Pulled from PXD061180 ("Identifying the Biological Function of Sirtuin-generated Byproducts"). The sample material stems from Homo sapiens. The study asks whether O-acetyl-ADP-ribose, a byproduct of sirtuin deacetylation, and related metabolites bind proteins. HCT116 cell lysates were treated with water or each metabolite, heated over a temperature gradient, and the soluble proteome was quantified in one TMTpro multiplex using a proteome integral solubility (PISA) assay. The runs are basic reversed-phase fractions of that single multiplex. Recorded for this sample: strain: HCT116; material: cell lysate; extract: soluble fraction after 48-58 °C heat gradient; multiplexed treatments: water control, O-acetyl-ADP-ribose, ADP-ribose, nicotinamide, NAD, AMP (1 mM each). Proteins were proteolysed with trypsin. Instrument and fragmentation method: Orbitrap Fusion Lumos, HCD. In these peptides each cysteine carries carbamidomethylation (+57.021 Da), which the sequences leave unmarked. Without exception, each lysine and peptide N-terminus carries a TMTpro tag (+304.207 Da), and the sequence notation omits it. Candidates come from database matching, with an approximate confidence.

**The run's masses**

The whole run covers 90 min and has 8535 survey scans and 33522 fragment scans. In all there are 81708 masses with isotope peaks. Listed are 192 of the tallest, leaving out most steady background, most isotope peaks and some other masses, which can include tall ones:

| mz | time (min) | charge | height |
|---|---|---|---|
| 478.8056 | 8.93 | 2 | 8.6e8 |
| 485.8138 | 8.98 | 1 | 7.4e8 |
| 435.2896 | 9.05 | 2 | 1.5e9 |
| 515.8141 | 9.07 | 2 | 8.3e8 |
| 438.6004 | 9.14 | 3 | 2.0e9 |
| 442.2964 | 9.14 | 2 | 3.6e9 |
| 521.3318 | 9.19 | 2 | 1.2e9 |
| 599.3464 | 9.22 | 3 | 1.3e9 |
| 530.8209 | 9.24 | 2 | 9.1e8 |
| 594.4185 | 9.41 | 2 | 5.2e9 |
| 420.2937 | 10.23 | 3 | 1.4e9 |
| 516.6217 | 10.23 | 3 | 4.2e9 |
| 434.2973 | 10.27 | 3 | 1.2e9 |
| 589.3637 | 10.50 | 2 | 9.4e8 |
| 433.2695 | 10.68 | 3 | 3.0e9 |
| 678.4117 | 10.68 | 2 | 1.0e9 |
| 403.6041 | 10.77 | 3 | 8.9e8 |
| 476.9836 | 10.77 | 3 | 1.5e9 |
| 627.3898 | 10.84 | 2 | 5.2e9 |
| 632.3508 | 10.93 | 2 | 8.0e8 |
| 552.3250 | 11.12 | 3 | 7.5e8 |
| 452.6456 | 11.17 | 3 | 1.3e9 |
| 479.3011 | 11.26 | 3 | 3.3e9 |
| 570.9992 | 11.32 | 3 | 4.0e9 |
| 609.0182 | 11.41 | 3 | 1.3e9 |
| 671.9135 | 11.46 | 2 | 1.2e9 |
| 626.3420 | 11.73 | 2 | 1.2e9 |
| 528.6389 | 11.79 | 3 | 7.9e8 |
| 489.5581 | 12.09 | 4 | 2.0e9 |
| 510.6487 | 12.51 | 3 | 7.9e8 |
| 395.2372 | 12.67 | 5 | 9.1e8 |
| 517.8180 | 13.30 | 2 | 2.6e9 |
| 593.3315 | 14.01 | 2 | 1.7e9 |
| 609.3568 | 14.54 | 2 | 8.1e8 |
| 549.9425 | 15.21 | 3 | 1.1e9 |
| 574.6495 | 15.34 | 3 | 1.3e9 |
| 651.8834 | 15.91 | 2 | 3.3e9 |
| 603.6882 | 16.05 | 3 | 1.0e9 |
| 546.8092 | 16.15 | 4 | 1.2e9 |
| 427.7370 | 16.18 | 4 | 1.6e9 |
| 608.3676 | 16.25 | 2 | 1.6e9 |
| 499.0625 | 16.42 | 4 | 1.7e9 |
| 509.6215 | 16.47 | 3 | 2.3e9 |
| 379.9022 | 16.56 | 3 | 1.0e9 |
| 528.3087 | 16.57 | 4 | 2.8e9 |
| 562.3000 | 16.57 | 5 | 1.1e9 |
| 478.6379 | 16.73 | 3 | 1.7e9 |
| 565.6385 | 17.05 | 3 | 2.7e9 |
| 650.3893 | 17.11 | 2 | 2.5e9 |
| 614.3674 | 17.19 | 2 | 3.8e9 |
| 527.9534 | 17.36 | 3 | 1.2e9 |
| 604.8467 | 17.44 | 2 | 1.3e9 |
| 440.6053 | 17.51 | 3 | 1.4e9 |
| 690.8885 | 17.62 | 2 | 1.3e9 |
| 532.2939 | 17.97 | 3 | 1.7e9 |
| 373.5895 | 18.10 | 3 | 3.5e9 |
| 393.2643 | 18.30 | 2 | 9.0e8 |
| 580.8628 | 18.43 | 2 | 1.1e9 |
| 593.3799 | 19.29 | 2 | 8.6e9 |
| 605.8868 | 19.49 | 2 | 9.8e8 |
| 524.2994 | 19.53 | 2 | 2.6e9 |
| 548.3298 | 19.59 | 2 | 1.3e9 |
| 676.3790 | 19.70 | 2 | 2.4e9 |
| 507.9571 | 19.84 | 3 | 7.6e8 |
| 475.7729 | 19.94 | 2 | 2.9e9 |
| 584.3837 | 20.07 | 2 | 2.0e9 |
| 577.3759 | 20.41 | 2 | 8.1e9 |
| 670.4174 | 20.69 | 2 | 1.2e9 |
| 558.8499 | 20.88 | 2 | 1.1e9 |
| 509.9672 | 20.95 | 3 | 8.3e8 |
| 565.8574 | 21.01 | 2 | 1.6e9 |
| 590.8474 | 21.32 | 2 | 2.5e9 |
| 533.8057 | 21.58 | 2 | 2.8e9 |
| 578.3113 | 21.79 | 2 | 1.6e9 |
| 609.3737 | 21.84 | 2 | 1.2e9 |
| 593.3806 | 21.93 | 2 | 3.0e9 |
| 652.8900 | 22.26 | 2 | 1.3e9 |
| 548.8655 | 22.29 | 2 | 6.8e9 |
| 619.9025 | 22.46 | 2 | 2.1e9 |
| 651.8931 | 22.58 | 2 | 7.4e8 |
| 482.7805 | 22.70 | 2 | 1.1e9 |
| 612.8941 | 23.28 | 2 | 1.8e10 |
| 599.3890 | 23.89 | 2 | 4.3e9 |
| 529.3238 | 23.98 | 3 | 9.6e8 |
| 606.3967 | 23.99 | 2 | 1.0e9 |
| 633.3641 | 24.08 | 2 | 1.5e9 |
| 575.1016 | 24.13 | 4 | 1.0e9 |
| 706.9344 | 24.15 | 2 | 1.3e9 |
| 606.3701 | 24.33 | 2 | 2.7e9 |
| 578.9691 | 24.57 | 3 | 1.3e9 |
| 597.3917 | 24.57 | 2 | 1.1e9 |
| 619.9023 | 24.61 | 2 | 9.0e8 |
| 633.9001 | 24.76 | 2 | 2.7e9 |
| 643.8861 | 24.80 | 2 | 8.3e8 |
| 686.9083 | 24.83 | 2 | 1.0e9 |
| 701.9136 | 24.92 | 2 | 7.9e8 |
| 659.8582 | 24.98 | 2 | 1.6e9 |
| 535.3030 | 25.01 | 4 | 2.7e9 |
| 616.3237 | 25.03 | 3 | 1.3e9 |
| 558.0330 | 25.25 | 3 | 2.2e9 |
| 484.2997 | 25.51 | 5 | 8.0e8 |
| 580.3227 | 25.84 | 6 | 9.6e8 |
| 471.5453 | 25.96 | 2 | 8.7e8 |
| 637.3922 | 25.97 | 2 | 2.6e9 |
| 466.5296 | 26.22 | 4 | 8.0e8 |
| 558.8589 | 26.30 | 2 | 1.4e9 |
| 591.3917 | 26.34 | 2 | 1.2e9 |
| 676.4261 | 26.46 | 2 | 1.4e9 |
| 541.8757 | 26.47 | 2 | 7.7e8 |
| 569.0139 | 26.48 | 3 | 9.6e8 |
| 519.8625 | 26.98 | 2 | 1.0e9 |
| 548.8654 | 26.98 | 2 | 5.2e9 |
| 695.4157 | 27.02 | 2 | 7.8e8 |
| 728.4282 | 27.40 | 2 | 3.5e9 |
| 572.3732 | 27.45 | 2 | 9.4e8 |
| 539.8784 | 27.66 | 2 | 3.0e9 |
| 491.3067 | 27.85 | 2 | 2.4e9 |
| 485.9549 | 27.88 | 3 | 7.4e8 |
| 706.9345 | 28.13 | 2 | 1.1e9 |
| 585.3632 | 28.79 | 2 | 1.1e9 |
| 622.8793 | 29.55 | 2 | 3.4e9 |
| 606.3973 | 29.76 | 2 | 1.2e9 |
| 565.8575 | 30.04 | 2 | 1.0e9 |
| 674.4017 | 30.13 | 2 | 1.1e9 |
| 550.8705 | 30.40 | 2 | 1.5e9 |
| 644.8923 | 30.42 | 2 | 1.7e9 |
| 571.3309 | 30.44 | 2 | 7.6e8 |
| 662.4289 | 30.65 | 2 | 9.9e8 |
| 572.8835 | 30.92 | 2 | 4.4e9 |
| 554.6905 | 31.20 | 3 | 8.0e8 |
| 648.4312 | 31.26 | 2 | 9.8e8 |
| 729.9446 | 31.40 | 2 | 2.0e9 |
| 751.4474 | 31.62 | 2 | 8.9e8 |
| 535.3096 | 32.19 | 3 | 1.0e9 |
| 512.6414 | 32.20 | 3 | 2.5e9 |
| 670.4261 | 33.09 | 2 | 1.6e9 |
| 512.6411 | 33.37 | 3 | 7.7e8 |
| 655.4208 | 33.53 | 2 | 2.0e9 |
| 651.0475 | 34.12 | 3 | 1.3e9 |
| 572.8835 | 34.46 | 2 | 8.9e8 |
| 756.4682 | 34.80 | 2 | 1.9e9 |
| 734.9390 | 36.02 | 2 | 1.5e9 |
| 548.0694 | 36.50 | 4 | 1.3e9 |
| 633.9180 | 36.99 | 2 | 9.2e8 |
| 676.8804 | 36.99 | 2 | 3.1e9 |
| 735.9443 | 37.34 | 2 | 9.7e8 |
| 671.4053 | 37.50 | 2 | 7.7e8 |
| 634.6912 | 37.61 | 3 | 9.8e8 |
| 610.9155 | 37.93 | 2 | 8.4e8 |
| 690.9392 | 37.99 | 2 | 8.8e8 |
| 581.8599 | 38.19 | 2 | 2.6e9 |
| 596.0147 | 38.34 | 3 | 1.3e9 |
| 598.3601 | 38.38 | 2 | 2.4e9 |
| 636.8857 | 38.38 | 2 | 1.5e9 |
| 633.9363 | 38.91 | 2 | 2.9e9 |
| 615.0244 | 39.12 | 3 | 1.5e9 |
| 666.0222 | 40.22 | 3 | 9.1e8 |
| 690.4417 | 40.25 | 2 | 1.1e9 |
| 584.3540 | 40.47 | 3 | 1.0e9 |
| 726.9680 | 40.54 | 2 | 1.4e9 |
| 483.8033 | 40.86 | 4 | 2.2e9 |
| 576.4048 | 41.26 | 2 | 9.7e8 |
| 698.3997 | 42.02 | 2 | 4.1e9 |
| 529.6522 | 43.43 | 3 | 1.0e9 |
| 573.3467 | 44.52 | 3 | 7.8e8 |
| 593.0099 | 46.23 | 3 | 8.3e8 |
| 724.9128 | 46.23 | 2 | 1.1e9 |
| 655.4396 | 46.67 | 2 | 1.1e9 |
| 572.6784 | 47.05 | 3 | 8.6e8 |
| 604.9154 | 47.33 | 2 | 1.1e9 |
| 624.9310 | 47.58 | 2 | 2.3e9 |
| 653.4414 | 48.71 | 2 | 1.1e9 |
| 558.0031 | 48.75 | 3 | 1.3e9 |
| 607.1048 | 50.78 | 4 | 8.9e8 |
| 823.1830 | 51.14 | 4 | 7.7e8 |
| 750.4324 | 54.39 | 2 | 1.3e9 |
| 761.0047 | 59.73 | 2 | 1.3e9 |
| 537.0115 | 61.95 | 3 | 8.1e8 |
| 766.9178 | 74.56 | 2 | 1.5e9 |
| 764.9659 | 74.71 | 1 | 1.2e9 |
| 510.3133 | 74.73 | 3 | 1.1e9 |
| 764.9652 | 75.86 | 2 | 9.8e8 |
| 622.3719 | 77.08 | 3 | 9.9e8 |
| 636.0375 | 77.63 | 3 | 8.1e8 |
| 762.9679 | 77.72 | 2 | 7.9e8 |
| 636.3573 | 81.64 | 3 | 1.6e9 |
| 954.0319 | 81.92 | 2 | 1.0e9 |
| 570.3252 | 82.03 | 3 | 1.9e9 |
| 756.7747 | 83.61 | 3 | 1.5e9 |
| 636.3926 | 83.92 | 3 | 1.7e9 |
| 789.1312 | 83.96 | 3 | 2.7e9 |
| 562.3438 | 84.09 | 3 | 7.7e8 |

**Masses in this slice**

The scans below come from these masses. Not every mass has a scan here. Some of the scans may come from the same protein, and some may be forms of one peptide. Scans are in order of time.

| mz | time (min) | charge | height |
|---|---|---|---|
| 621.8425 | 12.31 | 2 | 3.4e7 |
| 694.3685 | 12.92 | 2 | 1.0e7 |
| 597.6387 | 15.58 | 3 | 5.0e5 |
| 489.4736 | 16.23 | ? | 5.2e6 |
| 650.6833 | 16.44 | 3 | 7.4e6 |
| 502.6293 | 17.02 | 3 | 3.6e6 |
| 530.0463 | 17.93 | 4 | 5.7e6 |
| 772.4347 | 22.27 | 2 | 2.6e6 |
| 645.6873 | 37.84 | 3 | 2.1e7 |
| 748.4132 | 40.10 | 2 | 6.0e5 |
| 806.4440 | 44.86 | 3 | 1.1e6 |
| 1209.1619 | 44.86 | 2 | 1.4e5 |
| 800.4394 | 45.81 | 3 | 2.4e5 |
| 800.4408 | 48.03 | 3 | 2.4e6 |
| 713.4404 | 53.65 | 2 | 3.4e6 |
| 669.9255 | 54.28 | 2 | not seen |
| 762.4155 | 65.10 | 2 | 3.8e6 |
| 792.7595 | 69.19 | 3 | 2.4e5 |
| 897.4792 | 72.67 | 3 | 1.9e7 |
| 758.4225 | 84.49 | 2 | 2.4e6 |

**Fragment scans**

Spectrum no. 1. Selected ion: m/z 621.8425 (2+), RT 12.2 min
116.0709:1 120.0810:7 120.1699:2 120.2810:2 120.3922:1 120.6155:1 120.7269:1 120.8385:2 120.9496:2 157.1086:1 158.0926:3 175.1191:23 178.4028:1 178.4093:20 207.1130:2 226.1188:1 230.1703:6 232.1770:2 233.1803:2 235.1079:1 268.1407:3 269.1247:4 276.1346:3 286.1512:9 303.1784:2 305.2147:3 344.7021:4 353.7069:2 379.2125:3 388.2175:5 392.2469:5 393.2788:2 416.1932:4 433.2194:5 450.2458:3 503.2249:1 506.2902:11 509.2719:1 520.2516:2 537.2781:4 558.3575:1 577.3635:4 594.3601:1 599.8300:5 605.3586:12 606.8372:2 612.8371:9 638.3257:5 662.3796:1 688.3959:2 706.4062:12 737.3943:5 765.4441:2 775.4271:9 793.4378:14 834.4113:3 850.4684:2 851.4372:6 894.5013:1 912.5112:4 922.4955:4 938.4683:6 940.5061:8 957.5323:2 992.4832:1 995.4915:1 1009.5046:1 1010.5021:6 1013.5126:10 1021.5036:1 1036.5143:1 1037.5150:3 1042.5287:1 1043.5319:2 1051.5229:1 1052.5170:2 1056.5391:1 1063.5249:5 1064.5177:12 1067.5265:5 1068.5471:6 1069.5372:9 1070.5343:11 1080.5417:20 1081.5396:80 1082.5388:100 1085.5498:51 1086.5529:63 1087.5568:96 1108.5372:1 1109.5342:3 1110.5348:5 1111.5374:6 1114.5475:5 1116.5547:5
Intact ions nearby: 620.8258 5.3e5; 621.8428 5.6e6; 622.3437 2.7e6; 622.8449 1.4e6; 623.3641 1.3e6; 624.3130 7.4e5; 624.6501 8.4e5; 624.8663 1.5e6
First choice: SNVTSFQR
Confidence in the match: 99%
Fragment annotation: Imm-F (120.0810), y1-18 (157.1086), y1-17 (158.0926), y1 (175.1191), y2-17 (286.1512), y2 (303.1784), tag ion (305.2147), b1 (392.2469), y3-17 (433.2194), y3 (450.2458), b2 (506.2902), y4-17 (520.2516), y4 (537.2781), a3 (577.3635), b3 (605.3586), p-18^2 (612.8371), y5 (638.3257), b4-18 (688.3959), b4 (706.4062), y6 (737.3943), a5 (765.4441), b5-18 (775.4271), b5 (793.4378), y7-17 (834.4113), y7 (851.4372), a6 (912.5112), b6-18 (922.4955), b6 (940.5061)

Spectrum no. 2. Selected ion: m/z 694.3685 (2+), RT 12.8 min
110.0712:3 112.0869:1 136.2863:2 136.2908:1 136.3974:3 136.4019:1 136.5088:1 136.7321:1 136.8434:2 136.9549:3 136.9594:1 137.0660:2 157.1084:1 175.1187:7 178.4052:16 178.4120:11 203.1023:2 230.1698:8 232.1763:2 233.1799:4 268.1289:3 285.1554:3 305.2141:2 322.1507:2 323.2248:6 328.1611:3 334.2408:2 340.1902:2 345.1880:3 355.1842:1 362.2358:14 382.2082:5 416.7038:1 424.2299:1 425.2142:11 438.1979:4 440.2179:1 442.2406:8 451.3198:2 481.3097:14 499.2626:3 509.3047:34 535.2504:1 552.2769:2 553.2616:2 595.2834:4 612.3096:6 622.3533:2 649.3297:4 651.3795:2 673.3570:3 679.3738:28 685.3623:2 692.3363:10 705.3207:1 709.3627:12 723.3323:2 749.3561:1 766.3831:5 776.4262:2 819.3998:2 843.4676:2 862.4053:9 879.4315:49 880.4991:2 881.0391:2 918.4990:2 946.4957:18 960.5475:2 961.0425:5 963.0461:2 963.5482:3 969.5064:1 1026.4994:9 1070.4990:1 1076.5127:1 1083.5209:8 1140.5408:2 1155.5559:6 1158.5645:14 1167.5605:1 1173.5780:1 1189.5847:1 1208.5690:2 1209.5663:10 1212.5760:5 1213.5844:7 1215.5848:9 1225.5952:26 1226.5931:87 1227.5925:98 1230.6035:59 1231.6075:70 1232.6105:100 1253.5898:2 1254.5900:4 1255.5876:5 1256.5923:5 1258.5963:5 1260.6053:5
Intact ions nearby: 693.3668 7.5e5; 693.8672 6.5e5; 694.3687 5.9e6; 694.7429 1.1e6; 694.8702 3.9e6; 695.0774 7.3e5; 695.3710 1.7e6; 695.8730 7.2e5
First choice: GFP(+15.99)GPP(+15.99)GPP(+15.99)GR
Confidence in the match: 75%
Fragment annotation: Imm-R-17 (112.0869), y1-18 (157.1084), y1 (175.1187), int(P(+15.99)GP) (268.1289), tag ion (305.2141), y3-17 (328.1611), a1 (334.2408), y3 (345.1880), y7^2 (355.1842), b1 (362.2358), y4-18 (424.2299), y4-17 (425.2142), int(P(+15.99)GPP(+15.99)G) (438.1979), y9^2 (440.2179), y4 (442.2406), a2 (481.3097), y5 (499.2626), b2 (509.3047), int(P(+15.99)GPP(+15.99)GP) (535.2504), y6-17 (595.2834), y6 (612.3096), b3 (622.3533), a4 (651.3795), b4 (679.3738), p-18^2 (685.3623), y7-17 (692.3363), y7 (709.3627), y8-17 (749.3561), y8 (766.3831), b5 (776.4262), y9-17 (862.4053), y9 (879.4315), a7 (918.4990), b7 (946.4957), y10 (1026.4994)

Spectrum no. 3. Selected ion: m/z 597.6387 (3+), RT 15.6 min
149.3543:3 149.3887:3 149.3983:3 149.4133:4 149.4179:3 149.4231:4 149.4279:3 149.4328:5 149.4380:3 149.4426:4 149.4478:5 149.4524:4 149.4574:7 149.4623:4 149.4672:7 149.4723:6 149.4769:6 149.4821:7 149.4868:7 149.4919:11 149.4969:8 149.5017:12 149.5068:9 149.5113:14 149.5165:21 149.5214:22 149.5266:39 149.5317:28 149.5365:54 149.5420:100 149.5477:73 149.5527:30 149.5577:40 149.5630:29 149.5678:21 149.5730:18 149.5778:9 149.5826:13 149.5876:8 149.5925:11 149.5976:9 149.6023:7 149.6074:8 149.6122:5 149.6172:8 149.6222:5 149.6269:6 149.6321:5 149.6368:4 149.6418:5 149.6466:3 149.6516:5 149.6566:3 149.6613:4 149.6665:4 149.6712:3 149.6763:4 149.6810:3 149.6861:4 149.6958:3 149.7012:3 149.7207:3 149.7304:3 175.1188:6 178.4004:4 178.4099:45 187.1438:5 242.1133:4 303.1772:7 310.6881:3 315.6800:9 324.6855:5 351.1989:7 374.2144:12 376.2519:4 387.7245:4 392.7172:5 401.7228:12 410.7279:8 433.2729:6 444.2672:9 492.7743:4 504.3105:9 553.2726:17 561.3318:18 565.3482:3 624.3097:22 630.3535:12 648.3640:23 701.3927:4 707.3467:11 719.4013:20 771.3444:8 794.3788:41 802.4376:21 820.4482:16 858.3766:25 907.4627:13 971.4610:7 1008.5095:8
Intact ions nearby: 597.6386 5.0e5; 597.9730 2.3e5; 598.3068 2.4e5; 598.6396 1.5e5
First choice: AGAGSATLSM(+31.99)AYAGAR
Confidence in the match: 90%
Fragment annotation: y1 (175.1188), y3 (303.1772), y4 (374.2144), b1 (376.2519), b2 (433.2729), b3 (504.3105), b4 (561.3318), b5-18 (630.3535), b5 (648.3640), b6-18 (701.3927), b6 (719.4013), y7 (771.3444), b7-18 (802.4376), b7 (820.4482), y8 (858.3766), y9 (971.4610)

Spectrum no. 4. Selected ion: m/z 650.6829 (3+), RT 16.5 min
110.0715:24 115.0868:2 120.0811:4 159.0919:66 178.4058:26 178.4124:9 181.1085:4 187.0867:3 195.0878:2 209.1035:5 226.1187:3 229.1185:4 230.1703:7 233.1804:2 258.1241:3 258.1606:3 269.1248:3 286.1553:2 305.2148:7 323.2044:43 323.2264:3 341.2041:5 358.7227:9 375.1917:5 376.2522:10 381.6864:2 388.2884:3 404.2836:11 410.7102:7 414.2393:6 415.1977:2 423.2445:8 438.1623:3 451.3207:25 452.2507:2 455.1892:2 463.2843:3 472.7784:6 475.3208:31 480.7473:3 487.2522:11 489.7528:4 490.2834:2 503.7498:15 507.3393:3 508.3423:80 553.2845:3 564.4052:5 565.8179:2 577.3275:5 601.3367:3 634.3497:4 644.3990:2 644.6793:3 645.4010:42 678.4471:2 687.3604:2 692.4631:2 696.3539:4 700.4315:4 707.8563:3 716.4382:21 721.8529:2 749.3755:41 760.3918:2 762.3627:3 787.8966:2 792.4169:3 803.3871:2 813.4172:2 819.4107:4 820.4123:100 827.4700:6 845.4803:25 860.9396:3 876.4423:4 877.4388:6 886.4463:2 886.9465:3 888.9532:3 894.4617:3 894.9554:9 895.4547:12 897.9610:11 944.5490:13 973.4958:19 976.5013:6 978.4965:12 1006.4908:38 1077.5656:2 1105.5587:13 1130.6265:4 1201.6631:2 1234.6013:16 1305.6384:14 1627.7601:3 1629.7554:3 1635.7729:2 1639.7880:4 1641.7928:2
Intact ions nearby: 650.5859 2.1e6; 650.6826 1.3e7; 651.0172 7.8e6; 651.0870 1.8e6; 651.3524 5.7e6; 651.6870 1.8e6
First choice: ASNGDAWVEAHGK
Confidence in the match: 99%
Fragment annotation: Imm-H (110.0715), Imm-W (159.0919), int(AH-28) (181.1085), int(HG) (195.0878), int(AH) (209.1035), int(VE) (229.1185), int(AW) (258.1241), int(WV-28) (258.1606), int(WV) (286.1553), tag ion (305.2148), y3^2 (323.2044), y4^2 (358.7227), b1 (376.2522), y5-18^2 (414.2393), int(WVE) (415.1977), y5^2 (423.2445), y1 (451.3207), b2 (463.2843), y6^2 (472.7784), y2 (508.3423), y7^2 (565.8179), b3 (577.3275), y8^2 (601.3367), b4 (634.3497), p-18^3 (644.6793), y3 (645.4010), y10^2 (687.3604), y4 (716.4382), b11^2 (721.8529), b5 (749.3755), y12^2 (787.8966), a6 (792.4169), b6-17 (803.3871), b6 (820.4123), y5-18 (827.4700), y5 (845.4803), y6 (944.5490), a7 (978.4965), b7 (1006.4908), a8 (1077.5656), b8 (1105.5587), y7 (1130.6265), y8 (1201.6631), b9 (1234.6013), b10 (1305.6384)

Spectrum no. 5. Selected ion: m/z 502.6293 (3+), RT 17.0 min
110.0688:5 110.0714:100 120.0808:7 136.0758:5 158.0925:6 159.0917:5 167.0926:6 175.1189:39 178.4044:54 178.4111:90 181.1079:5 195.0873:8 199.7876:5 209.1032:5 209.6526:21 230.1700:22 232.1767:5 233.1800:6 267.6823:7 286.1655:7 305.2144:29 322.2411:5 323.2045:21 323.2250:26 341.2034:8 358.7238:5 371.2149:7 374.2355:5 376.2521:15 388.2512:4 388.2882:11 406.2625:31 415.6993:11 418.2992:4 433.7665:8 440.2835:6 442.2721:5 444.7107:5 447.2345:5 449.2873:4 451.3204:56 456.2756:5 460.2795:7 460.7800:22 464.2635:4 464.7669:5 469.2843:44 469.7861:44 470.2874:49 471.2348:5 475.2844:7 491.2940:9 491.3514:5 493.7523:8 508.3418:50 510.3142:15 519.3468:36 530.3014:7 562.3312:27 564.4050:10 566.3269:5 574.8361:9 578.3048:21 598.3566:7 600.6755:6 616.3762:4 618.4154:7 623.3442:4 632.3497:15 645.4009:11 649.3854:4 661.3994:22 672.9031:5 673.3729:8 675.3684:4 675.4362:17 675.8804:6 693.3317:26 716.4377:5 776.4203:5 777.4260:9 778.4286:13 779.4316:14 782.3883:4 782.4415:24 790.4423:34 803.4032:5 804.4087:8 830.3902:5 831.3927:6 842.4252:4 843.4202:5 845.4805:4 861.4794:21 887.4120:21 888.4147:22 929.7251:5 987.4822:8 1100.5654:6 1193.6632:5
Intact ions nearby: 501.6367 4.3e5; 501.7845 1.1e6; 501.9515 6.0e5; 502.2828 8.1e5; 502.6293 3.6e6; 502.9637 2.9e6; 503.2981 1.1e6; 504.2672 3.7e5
Relative to scan 4, this peptide measures about 444.16 Da lighter. The peaks in common include scan 4's b1, y1, y2, y3, y3^2, y4, y4^2 and y5. Moved by the same mass: scan 4's b7 to 562.3312 (b2 here), b8 to 661.3994 (b3 here), b9 to 790.4423 (b4 here), b10 to 861.4794 (b5 here).
First choice: AWVEAHGK
Confidence in the match: 99%
Fragment annotation: Imm-H (110.0714), Imm-W (159.0917), tag ion (305.2144), y3^2 (323.2045), y4^2 (358.7238), b1 (376.2521), y1 (451.3204), y6-17^2 (464.2635), y6-17^2+i (464.7669), y2 (508.3418), b2 (562.3312), y3 (645.4009), b3 (661.3994), y4 (716.4377), b4 (790.4423), y5 (845.4805), b5 (861.4794)

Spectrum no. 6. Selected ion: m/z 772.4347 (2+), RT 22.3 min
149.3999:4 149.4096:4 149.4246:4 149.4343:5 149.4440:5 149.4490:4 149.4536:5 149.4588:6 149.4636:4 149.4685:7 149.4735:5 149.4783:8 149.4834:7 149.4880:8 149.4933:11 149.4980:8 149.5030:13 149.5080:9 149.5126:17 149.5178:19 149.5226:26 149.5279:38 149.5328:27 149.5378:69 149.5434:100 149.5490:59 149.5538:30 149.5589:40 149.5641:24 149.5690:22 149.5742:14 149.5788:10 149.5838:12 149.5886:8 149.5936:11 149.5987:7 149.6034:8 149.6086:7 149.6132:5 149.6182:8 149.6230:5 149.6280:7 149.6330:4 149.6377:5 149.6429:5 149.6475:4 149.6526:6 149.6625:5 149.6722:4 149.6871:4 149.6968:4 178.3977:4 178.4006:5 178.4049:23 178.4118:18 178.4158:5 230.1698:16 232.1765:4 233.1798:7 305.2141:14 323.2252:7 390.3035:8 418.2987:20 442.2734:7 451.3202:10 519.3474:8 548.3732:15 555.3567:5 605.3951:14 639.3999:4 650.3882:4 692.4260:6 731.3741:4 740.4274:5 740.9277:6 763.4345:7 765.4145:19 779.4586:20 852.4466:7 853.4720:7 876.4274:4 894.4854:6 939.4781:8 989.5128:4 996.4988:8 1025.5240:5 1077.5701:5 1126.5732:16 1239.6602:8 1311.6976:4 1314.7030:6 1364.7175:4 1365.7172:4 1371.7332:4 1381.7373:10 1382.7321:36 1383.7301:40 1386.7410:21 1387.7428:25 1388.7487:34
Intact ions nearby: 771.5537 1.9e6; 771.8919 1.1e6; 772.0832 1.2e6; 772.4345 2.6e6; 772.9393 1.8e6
First choice: LTMDSSGPK
Confidence in the match: 90%
Fragment annotation: tag ion (305.2141), a1 (390.3035), b1 (418.2987), y1 (451.3202), b2 (519.3474), y2 (548.3732), y3 (605.3951), b3 (650.3882), y4 (692.4260), p-18^2 (763.4345), b4 (765.4145), y5 (779.4586), b5 (852.4466), y6 (894.4854), b6 (939.4781), b7 (996.4988), y7 (1025.5240), y8 (1126.5732)

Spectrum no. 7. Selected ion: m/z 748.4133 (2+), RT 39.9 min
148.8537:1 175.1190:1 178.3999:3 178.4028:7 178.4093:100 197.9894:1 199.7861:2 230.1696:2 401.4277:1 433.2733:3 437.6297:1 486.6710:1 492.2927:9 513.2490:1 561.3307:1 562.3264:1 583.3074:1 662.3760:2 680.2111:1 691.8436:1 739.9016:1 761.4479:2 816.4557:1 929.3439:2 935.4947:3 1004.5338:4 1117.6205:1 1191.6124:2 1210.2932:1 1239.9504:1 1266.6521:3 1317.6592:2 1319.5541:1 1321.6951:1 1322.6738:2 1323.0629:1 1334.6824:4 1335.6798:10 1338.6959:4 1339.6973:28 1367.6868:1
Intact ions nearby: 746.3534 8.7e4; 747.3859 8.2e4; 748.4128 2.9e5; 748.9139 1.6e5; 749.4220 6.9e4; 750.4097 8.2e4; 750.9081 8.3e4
First choice: QQTVQDLFGR
Confidence in the match: 90%
Fragment annotation: y1 (175.1190), b1 (433.2733), y4 (492.2927), b2 (561.3307), b3 (662.3760), p-17^2 (739.9016), b4 (761.4479), y8 (935.4947), b6 (1004.5338), b7 (1117.6205)

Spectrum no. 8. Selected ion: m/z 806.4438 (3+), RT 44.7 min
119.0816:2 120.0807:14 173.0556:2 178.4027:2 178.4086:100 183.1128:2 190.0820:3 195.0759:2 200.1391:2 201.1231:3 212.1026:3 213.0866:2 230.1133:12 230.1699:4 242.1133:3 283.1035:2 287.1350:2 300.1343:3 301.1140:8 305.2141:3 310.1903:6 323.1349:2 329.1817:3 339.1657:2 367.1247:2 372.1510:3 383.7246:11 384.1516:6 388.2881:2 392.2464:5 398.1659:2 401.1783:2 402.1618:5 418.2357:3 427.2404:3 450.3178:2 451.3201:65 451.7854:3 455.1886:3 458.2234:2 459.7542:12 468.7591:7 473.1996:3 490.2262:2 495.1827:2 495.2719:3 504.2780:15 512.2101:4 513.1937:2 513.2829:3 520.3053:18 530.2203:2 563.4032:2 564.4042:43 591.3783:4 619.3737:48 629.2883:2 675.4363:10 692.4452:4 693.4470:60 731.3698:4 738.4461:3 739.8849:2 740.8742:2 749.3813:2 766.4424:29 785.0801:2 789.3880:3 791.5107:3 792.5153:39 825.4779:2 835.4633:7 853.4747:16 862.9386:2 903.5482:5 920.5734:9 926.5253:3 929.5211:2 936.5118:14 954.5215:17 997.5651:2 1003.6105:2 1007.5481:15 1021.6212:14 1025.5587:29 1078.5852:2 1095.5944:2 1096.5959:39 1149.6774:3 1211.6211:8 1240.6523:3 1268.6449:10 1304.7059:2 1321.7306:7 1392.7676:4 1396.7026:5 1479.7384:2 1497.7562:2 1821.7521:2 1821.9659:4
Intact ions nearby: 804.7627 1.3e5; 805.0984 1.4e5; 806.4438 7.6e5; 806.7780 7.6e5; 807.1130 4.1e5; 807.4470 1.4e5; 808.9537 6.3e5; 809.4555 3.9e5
First choice: SQVFSTAADGQTQVEIK
Confidence in the match: 99%
Fragment annotation: Imm-F (120.0807), int(DG) (173.0556), int(QT-18) (212.1026), int(QT) (230.1133), int(GQT) (287.1350), int(DGQ) (301.1140), tag ion (305.2141), int(TQV) (329.1817), int(ADGQ) (372.1510), b1 (392.2464), int(DGQT) (402.1618), y1 (451.3201), y5-18^2 (451.7854), int(TQVE) (458.2234), b2 (520.3053), y2 (564.4042), a3 (591.3783), b3 (619.3737), y3-18 (675.4363), y3 (693.4470), a4 (738.4461), b4 (766.4424), y4 (792.5153), a5 (825.4779), b5-18 (835.4633), b5 (853.4747), y5-17 (903.5482), y5 (920.5734), a6 (926.5253), b6-18 (936.5118), b6 (954.5215), a7 (997.5651), y6-18 (1003.6105), b7-18 (1007.5481), y6 (1021.6212), b7 (1025.5587), b8-18 (1078.5852), b8 (1096.5959), y7 (1149.6774), b9 (1211.6211), a10 (1240.6523), b10 (1268.6449), y9-17 (1304.7059), y9 (1321.7306), y10 (1392.7676), b11 (1396.7026), b12-18 (1479.7384), b12 (1497.7562)

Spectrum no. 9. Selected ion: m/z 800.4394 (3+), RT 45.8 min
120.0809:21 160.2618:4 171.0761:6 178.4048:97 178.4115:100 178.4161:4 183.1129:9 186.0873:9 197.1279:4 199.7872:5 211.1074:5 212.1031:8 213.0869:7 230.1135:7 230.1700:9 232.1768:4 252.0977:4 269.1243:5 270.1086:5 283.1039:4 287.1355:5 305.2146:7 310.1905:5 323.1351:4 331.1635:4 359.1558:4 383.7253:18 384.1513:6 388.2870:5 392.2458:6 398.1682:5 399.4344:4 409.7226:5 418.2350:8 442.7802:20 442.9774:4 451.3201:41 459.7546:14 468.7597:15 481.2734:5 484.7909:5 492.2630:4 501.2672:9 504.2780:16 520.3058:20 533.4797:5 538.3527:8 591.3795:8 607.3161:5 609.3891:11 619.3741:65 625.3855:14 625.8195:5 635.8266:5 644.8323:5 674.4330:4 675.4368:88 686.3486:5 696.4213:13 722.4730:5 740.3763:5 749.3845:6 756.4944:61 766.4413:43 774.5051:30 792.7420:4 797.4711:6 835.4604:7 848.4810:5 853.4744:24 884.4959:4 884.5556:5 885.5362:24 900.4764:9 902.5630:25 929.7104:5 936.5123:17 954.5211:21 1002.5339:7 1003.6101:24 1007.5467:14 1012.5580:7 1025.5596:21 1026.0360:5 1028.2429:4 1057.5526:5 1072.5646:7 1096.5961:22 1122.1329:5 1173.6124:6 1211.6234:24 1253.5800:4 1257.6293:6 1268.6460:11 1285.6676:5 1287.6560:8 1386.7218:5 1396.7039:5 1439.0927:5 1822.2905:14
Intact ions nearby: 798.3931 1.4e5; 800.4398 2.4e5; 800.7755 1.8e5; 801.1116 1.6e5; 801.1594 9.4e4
Compared with scan 8, the neutral mass is about 18.01 Da lighter. Recurring here: scan 8's b5, b6, b7, b8, b9, b10, b11 and y1. Moved by the same mass: that scan's y3 to 675.4368, y4 to 774.5051, y5 to 902.5630, y6 to 1003.6101.
First choice: SQVFSTAADGQTQVE(-18.01)IK
Confidence in the match: 90%
Fragment annotation: Imm-F (120.0809), int(VE(-18.01)-28) (183.1129), int(GQ) (186.0873), int(VE(-18.01)) (211.1074), int(QT-18) (212.1031), int(QT) (230.1135), int(GQT-18) (269.1243), int(GQT) (287.1355), tag ion (305.2146), int(STAA) (331.1635), int(TAAD) (359.1558), b1 (392.2458), y5-18^2 (442.7802), y1 (451.3201), b2 (520.3058), a3 (591.3795), b3 (619.3741), y3 (675.4368), y4-18 (756.4944), b4 (766.4413), y4 (774.5051), b5-18 (835.4604), b5 (853.4744), y5-18 (884.5556), y5-17 (885.5362), y5 (902.5630), b6-18 (936.5123), b6 (954.5211), y6 (1003.6101), b7-18 (1007.5467), b7 (1025.5596), b8 (1096.5961), b9 (1211.6234), b10 (1268.6460), b11 (1396.7039)

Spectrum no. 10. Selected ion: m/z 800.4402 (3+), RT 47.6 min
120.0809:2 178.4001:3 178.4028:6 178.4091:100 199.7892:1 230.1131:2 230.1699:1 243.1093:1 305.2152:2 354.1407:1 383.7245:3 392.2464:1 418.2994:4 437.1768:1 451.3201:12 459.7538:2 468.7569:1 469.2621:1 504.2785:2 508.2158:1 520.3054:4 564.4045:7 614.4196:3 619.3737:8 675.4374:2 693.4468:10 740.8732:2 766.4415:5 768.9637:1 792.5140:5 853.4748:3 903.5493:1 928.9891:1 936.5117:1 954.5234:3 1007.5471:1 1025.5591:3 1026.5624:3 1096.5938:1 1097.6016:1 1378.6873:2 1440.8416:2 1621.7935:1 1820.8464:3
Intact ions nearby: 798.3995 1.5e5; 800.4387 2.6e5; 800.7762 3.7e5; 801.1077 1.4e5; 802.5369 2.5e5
First choice: unknown

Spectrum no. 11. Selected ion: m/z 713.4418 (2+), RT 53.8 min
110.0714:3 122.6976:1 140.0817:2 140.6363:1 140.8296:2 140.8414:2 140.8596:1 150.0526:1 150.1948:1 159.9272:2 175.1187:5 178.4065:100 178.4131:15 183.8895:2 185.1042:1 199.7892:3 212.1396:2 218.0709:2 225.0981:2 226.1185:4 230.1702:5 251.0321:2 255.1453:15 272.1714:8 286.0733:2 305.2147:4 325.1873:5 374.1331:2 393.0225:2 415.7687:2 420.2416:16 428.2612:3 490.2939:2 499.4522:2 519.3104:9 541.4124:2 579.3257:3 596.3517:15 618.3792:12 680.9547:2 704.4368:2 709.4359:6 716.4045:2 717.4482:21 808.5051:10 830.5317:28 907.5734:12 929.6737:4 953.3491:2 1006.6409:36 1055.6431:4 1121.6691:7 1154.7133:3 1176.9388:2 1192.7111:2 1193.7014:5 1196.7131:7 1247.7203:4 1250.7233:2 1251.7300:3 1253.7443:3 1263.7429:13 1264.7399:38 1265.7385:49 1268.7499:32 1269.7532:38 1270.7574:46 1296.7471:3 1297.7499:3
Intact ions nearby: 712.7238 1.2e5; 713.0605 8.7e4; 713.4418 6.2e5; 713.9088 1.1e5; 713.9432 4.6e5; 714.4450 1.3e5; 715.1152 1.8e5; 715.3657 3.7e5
First choice: DVVVIPAGVPR
Confidence in the match: 99%
Fragment annotation: y1 (175.1187), int(PAG) (226.1185), y2-17 (255.1453), y2 (272.1714), tag ion (305.2147), int(PAGV) (325.1873), b1 (420.2416), y4 (428.2612), b2 (519.3104), y6-17 (579.3257), y6 (596.3517), b3 (618.3792), p-18^2 (704.4368), y7 (709.4359), b4 (717.4482), y8 (808.5051), b5 (830.5317), y9 (907.5734), y10 (1006.6409), b8 (1055.6431), b9 (1154.7133)

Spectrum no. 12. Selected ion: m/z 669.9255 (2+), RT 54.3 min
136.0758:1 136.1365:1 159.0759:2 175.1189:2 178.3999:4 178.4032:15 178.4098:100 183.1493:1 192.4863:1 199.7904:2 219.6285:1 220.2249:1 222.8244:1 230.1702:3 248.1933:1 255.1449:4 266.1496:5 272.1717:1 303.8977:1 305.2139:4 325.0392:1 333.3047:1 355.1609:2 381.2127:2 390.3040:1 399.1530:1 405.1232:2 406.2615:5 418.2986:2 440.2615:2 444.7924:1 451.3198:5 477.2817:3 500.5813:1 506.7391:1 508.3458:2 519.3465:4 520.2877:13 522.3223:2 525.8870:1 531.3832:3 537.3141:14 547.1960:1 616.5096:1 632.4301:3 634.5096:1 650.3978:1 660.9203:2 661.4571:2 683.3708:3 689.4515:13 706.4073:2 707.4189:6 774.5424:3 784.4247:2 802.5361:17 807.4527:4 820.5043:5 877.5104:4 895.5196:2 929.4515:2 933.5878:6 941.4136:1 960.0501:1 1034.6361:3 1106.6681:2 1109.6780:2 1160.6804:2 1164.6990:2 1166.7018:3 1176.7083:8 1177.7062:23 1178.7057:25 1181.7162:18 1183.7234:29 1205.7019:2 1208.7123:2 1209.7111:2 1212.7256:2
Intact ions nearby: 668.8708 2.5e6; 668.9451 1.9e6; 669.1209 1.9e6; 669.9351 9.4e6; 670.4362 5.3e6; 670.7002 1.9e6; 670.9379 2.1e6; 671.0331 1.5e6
First choice: TLIGIPPAPR
Confidence in the match: 99%
Fragment annotation: y1 (175.1189), y2-17 (255.1449), int(PPA) (266.1496), y2 (272.1717), tag ion (305.2139), b1 (406.2615), y4 (440.2615), b2 (519.3465), y5-17 (520.2877), y5 (537.3141), b3 (632.4301), y6 (650.3978), p-18^2 (660.9203), a4 (661.4571), b4 (689.4515), y7 (707.4189), a5 (774.5424), b5 (802.5361), y8 (820.5043), y9 (933.5878)

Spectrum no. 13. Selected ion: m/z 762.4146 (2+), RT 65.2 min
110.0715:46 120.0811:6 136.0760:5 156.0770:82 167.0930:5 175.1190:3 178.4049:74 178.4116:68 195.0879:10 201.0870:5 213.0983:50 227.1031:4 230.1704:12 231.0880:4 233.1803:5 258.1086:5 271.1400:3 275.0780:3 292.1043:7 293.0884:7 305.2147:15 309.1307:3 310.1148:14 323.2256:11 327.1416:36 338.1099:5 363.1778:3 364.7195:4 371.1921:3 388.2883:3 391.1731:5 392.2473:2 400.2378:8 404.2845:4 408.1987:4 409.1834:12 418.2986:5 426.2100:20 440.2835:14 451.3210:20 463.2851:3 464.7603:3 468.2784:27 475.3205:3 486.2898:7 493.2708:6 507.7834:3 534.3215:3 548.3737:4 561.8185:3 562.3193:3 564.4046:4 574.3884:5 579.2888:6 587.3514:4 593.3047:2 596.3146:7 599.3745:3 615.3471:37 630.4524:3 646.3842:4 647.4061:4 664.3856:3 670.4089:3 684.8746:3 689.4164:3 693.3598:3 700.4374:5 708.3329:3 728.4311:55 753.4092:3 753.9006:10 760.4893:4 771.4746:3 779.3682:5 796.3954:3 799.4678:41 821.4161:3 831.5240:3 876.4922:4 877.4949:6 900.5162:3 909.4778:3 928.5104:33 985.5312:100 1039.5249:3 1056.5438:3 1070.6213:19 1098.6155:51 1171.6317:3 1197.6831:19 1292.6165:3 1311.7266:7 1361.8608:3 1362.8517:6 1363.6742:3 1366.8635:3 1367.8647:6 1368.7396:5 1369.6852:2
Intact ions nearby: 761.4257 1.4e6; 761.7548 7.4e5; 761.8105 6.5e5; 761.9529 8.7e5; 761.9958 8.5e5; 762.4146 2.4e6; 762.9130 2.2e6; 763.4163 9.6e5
First choice: YFLAEGIVNGH
Confidence in the match: 99%
Fragment annotation: Imm-H (110.0715), Imm-F (120.0811), Imm-Y (136.0760), y1 (156.0770), y2-18 (195.0879), int(AE) (201.0870), y2 (213.0983), int(AEG) (258.1086), int(VNG) (271.1400), tag ion (305.2147), y3-18 (309.1307), y3-17 (310.1148), y3 (327.1416), int(LAEG) (371.1921), y4-18 (408.1987), y4-17 (409.1834), y4 (426.2100), a1 (440.2835), b1 (468.2784), y6-17 (579.2888), a2 (587.3514), y6 (596.3146), b2 (615.3471), a3 (700.4374), y7-17 (708.3329), b3 (728.4311), p-18^2 (753.4092), p-17^2 (753.9006), a4 (771.4746), y8-17 (779.3682), y8 (796.3954), b4 (799.4678), a5 (900.5162), y9 (909.4778), b5 (928.5104), b6 (985.5312), y10-17 (1039.5249), y10 (1056.5438), a7 (1070.6213), b7 (1098.6155), b8 (1197.6831), b9 (1311.7266), b10 (1368.7396)

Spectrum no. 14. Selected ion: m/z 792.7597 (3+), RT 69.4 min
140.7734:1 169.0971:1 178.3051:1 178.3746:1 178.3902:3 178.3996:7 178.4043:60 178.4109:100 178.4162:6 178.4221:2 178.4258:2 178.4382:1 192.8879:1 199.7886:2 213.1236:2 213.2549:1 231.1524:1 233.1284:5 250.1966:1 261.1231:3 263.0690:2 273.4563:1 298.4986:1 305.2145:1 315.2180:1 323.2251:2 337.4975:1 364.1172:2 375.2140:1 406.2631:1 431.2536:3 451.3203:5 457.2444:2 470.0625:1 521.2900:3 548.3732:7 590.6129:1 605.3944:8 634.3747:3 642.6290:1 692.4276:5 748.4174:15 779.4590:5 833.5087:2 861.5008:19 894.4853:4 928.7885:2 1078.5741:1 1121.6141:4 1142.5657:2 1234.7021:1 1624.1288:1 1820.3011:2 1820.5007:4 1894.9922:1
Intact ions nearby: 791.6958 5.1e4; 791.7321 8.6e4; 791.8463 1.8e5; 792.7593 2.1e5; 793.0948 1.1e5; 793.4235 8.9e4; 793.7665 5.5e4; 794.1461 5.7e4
Relative to scan 6, the neutral mass is about 832.40 Da heavier. The peaks in common include scan 6's y1, y2, y3, y4, y5 and y6.
First choice: TDINLPYLTM(+15.99)DSSGPK
Confidence in the match: 99%
Fragment annotation: tag ion (305.2145), int(TM(+15.99)D) (364.1172), b1 (406.2631), y1 (451.3203), b2 (521.2900), y2 (548.3732), y3 (605.3944), b3 (634.3747), y4 (692.4276), b4 (748.4174), y5 (779.4590), a5 (833.5087), b5 (861.5008), y6 (894.4853), y8-64 (1078.5741), b7 (1121.6141), y8 (1142.5657), b8 (1234.7021)

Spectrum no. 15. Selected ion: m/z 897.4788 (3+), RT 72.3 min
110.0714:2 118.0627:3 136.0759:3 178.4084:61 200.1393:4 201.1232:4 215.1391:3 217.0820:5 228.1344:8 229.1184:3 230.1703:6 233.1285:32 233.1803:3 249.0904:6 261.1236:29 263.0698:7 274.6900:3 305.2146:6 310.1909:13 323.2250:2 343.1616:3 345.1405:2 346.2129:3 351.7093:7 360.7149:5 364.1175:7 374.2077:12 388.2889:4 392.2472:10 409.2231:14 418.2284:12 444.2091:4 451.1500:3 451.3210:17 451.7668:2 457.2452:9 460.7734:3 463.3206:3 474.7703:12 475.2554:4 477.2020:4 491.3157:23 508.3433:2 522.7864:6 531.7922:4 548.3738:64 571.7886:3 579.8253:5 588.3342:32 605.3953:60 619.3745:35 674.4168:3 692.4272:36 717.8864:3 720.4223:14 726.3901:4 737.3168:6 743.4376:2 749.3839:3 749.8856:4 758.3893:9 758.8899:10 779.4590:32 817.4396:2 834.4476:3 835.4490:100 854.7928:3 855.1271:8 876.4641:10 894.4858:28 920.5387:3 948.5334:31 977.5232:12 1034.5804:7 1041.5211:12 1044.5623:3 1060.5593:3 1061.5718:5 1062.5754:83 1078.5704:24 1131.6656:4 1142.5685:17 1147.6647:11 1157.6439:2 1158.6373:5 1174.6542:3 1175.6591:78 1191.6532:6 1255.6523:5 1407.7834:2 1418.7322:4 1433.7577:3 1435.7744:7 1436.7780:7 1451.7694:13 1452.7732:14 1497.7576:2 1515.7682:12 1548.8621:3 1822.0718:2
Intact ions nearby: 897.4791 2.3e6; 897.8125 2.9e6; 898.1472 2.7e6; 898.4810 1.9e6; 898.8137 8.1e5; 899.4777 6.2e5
Compared with scan 14, the neutral mass is about 314.16 Da heavier. The peaks in common include that scan's y1, y2, y3, y4, y5, y6 and y8. Shifted by that mass: scan 14's b1 to 720.4223 (b4 here), b2 to 835.4490 (b5 here), b3 to 948.5334 (b6 here), b4 to 1062.5754 (b7 here), b5 to 1175.6591 (b8 here).
First choice: SVQTDINLPYLTM(+15.99)DSSGPK
Confidence in the match: 99%
Fragment annotation: Imm-Y (136.0759), int(VQ-28) (200.1393), int(DI-28) (201.1232), int(LT) (215.1391), int(TD) (217.0820), int(VQ) (228.1344), int(DI) (229.1184), int(PY-28) (233.1285), int(TM(+15.99)) (249.0904), int(PY) (261.1236), int(M(+15.99)D) (263.0698), y2^2 (274.6900), tag ion (305.2146), int(DIN) (343.1616), int(QTD) (345.1405), int(TM(+15.99)D) (364.1175), int(LPY) (374.2077), b1 (392.2472), int(VQTD) (444.2091), int(TM(+15.99)DS) (451.1500), y1 (451.3210), a2 (463.3206), int(PYLT) (475.2554), int(LTM(+15.99)D) (477.2020), b2 (491.3157), y2 (548.3738), y8^2 (571.7886), y3 (605.3953), b3 (619.3745), y4-18 (674.4168), y4 (692.4272), b4 (720.4223), y11-64^2 (726.3901), int(PYLTM(+15.99)D) (737.3168), y11-18^2 (749.3839), y11-18^2+i (749.8856), y11^2 (758.3893), y11^2+i (758.8899), y5 (779.4590), b5-18 (817.4396), b5 (835.4490), y6 (894.4858), a6 (920.5387), b6 (948.5334), y7-64 (977.5232), a7 (1034.5804), y7 (1041.5211), b7-18 (1044.5623), b7 (1062.5754), y8-64 (1078.5704), y8 (1142.5685), a8 (1147.6647), b8-18 (1157.6439), b8-17 (1158.6373), b8 (1175.6591), y9-64 (1191.6532), y9 (1255.6523), a10 (1407.7834), b10 (1435.7744), b10+i (1436.7780), y11-64 (1451.7694), y11-64+i (1452.7732), y11-18 (1497.7576), y11 (1515.7682), b11 (1548.8621)

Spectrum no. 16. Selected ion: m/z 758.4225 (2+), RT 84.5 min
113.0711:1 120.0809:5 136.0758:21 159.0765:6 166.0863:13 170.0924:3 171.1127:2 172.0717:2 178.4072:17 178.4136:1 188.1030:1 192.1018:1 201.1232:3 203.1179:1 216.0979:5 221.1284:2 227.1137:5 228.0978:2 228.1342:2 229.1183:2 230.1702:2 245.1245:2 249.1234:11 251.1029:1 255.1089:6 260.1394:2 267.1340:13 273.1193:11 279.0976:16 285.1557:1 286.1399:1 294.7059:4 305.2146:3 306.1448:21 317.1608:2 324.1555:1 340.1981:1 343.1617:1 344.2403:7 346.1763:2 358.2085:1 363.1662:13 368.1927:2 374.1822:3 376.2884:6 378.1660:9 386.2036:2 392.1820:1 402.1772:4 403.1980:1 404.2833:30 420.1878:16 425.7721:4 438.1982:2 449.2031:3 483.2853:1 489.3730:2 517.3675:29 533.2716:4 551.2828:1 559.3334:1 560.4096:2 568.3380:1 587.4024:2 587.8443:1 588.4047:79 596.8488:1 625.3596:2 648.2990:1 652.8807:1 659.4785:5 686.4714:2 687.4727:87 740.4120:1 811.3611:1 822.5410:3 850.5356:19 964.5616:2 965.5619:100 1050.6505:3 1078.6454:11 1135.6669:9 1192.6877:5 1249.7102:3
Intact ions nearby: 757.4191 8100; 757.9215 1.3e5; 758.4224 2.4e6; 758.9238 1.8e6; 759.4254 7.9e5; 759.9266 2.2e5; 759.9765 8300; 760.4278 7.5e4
First choice: VIAVYDLGGGTF
Confidence in the match: 99%
Fragment annotation: Imm-F (120.0809), Imm-Y (136.0758), int(GT) (159.0765), y1 (166.0863), int(AV) (171.1127), int(GGG) (172.0717), int(DL-28) (201.1232), int(GGT) (216.0979), int(LGG) (228.1342), int(DL) (229.1183), y2-18 (249.1234), int(YD-28) (251.1029), y2 (267.1340), int(GGGT) (273.1193), int(YD) (279.0976), int(LGGG) (285.1557), int(DLG) (286.1399), tag ion (305.2146), y3-18 (306.1448), y3 (324.1555), int(DLGG) (343.1617), y4-18 (363.1662), a1 (376.2884), int(VYD) (378.1660), int(YDL) (392.1820), b1 (404.2833), y5-18 (420.1878), y5 (438.1982), int(AVYD) (449.2031), a2 (489.3730), b2 (517.3675), y6-18 (533.2716), y6 (551.2828), a3 (560.4096), b3 (588.4047), y7-18 (648.2990), a4 (659.4785), b4 (687.4727), y8-18 (811.3611), a5 (822.5410), b5 (850.5356), b6 (965.5619), a7 (1050.6505), b7 (1078.6454), b8 (1135.6669), b9 (1192.6877), b10 (1249.7102)

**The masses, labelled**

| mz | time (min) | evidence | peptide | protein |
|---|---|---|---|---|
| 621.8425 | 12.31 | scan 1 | SNVTSFQR | ELP4 |
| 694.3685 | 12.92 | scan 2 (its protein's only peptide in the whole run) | GFP(+15.99)GPP(+15.99)GPP(+15.99)GR (uncertain) | COL4A5, if the peptide is right (rests on one peptide) |
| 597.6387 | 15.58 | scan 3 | AGAGSATLSM(+31.99)AYAGAR | MDH2 |
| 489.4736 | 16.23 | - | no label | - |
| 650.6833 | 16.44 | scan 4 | ASNGDAWVEAHGK | HSPA9 |
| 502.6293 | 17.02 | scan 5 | AWVEAHGK | HSPA9 |
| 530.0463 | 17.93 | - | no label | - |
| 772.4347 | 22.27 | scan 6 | LTMDSSGPK | HSPA9 |
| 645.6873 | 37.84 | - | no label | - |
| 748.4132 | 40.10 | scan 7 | QQTVQDLFGR | HSPA9 |
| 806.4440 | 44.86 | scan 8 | SQVFSTAADGQTQVEIK | HSPA9 |
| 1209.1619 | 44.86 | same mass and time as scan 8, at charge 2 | SQVFSTAADGQTQVEIK | HSPA9 |
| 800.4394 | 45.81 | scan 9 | SQVFSTAADGQTQVE(-18.01)IK | HSPA9 |
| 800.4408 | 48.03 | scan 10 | no label | - |
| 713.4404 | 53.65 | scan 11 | DVVVIPAGVPR | MDH2 |
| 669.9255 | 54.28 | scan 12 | TLIGIPPAPR | HSPA9 |
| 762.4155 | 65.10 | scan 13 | YFLAEGIVNGH | ELP4 |
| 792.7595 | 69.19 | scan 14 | TDINLPYLTM(+15.99)DSSGPK | HSPA9 |
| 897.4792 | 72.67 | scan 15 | SVQTDINLPYLTM(+15.99)DSSGPK | HSPA9 |
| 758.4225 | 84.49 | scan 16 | VIAVYDLGGGTF | HSPA9 |

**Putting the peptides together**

- Scans 1 and 13: 2 peptides of Elongator complex protein 4 (ELP4, Q96EB1). These scans cover residues 24-31 and 101-111 of its 424 residues.
- Scans 3 and 11: 2 peptides of Malate dehydrogenase, mitochondrial (MDH2, P40926). These scans cover residues 94-104 and 242-257 of its 338 residues.
- Scans 4, 5, 6, 7, 8, 9, 12, 14, 15 and 16: 9 peptides of Stress-70 protein, mitochondrial (HSPA9, P38646). These scans cover residues 147-159, 239-250, 322-340, 396-405, 469-485 and 504-513 of its 679 residues.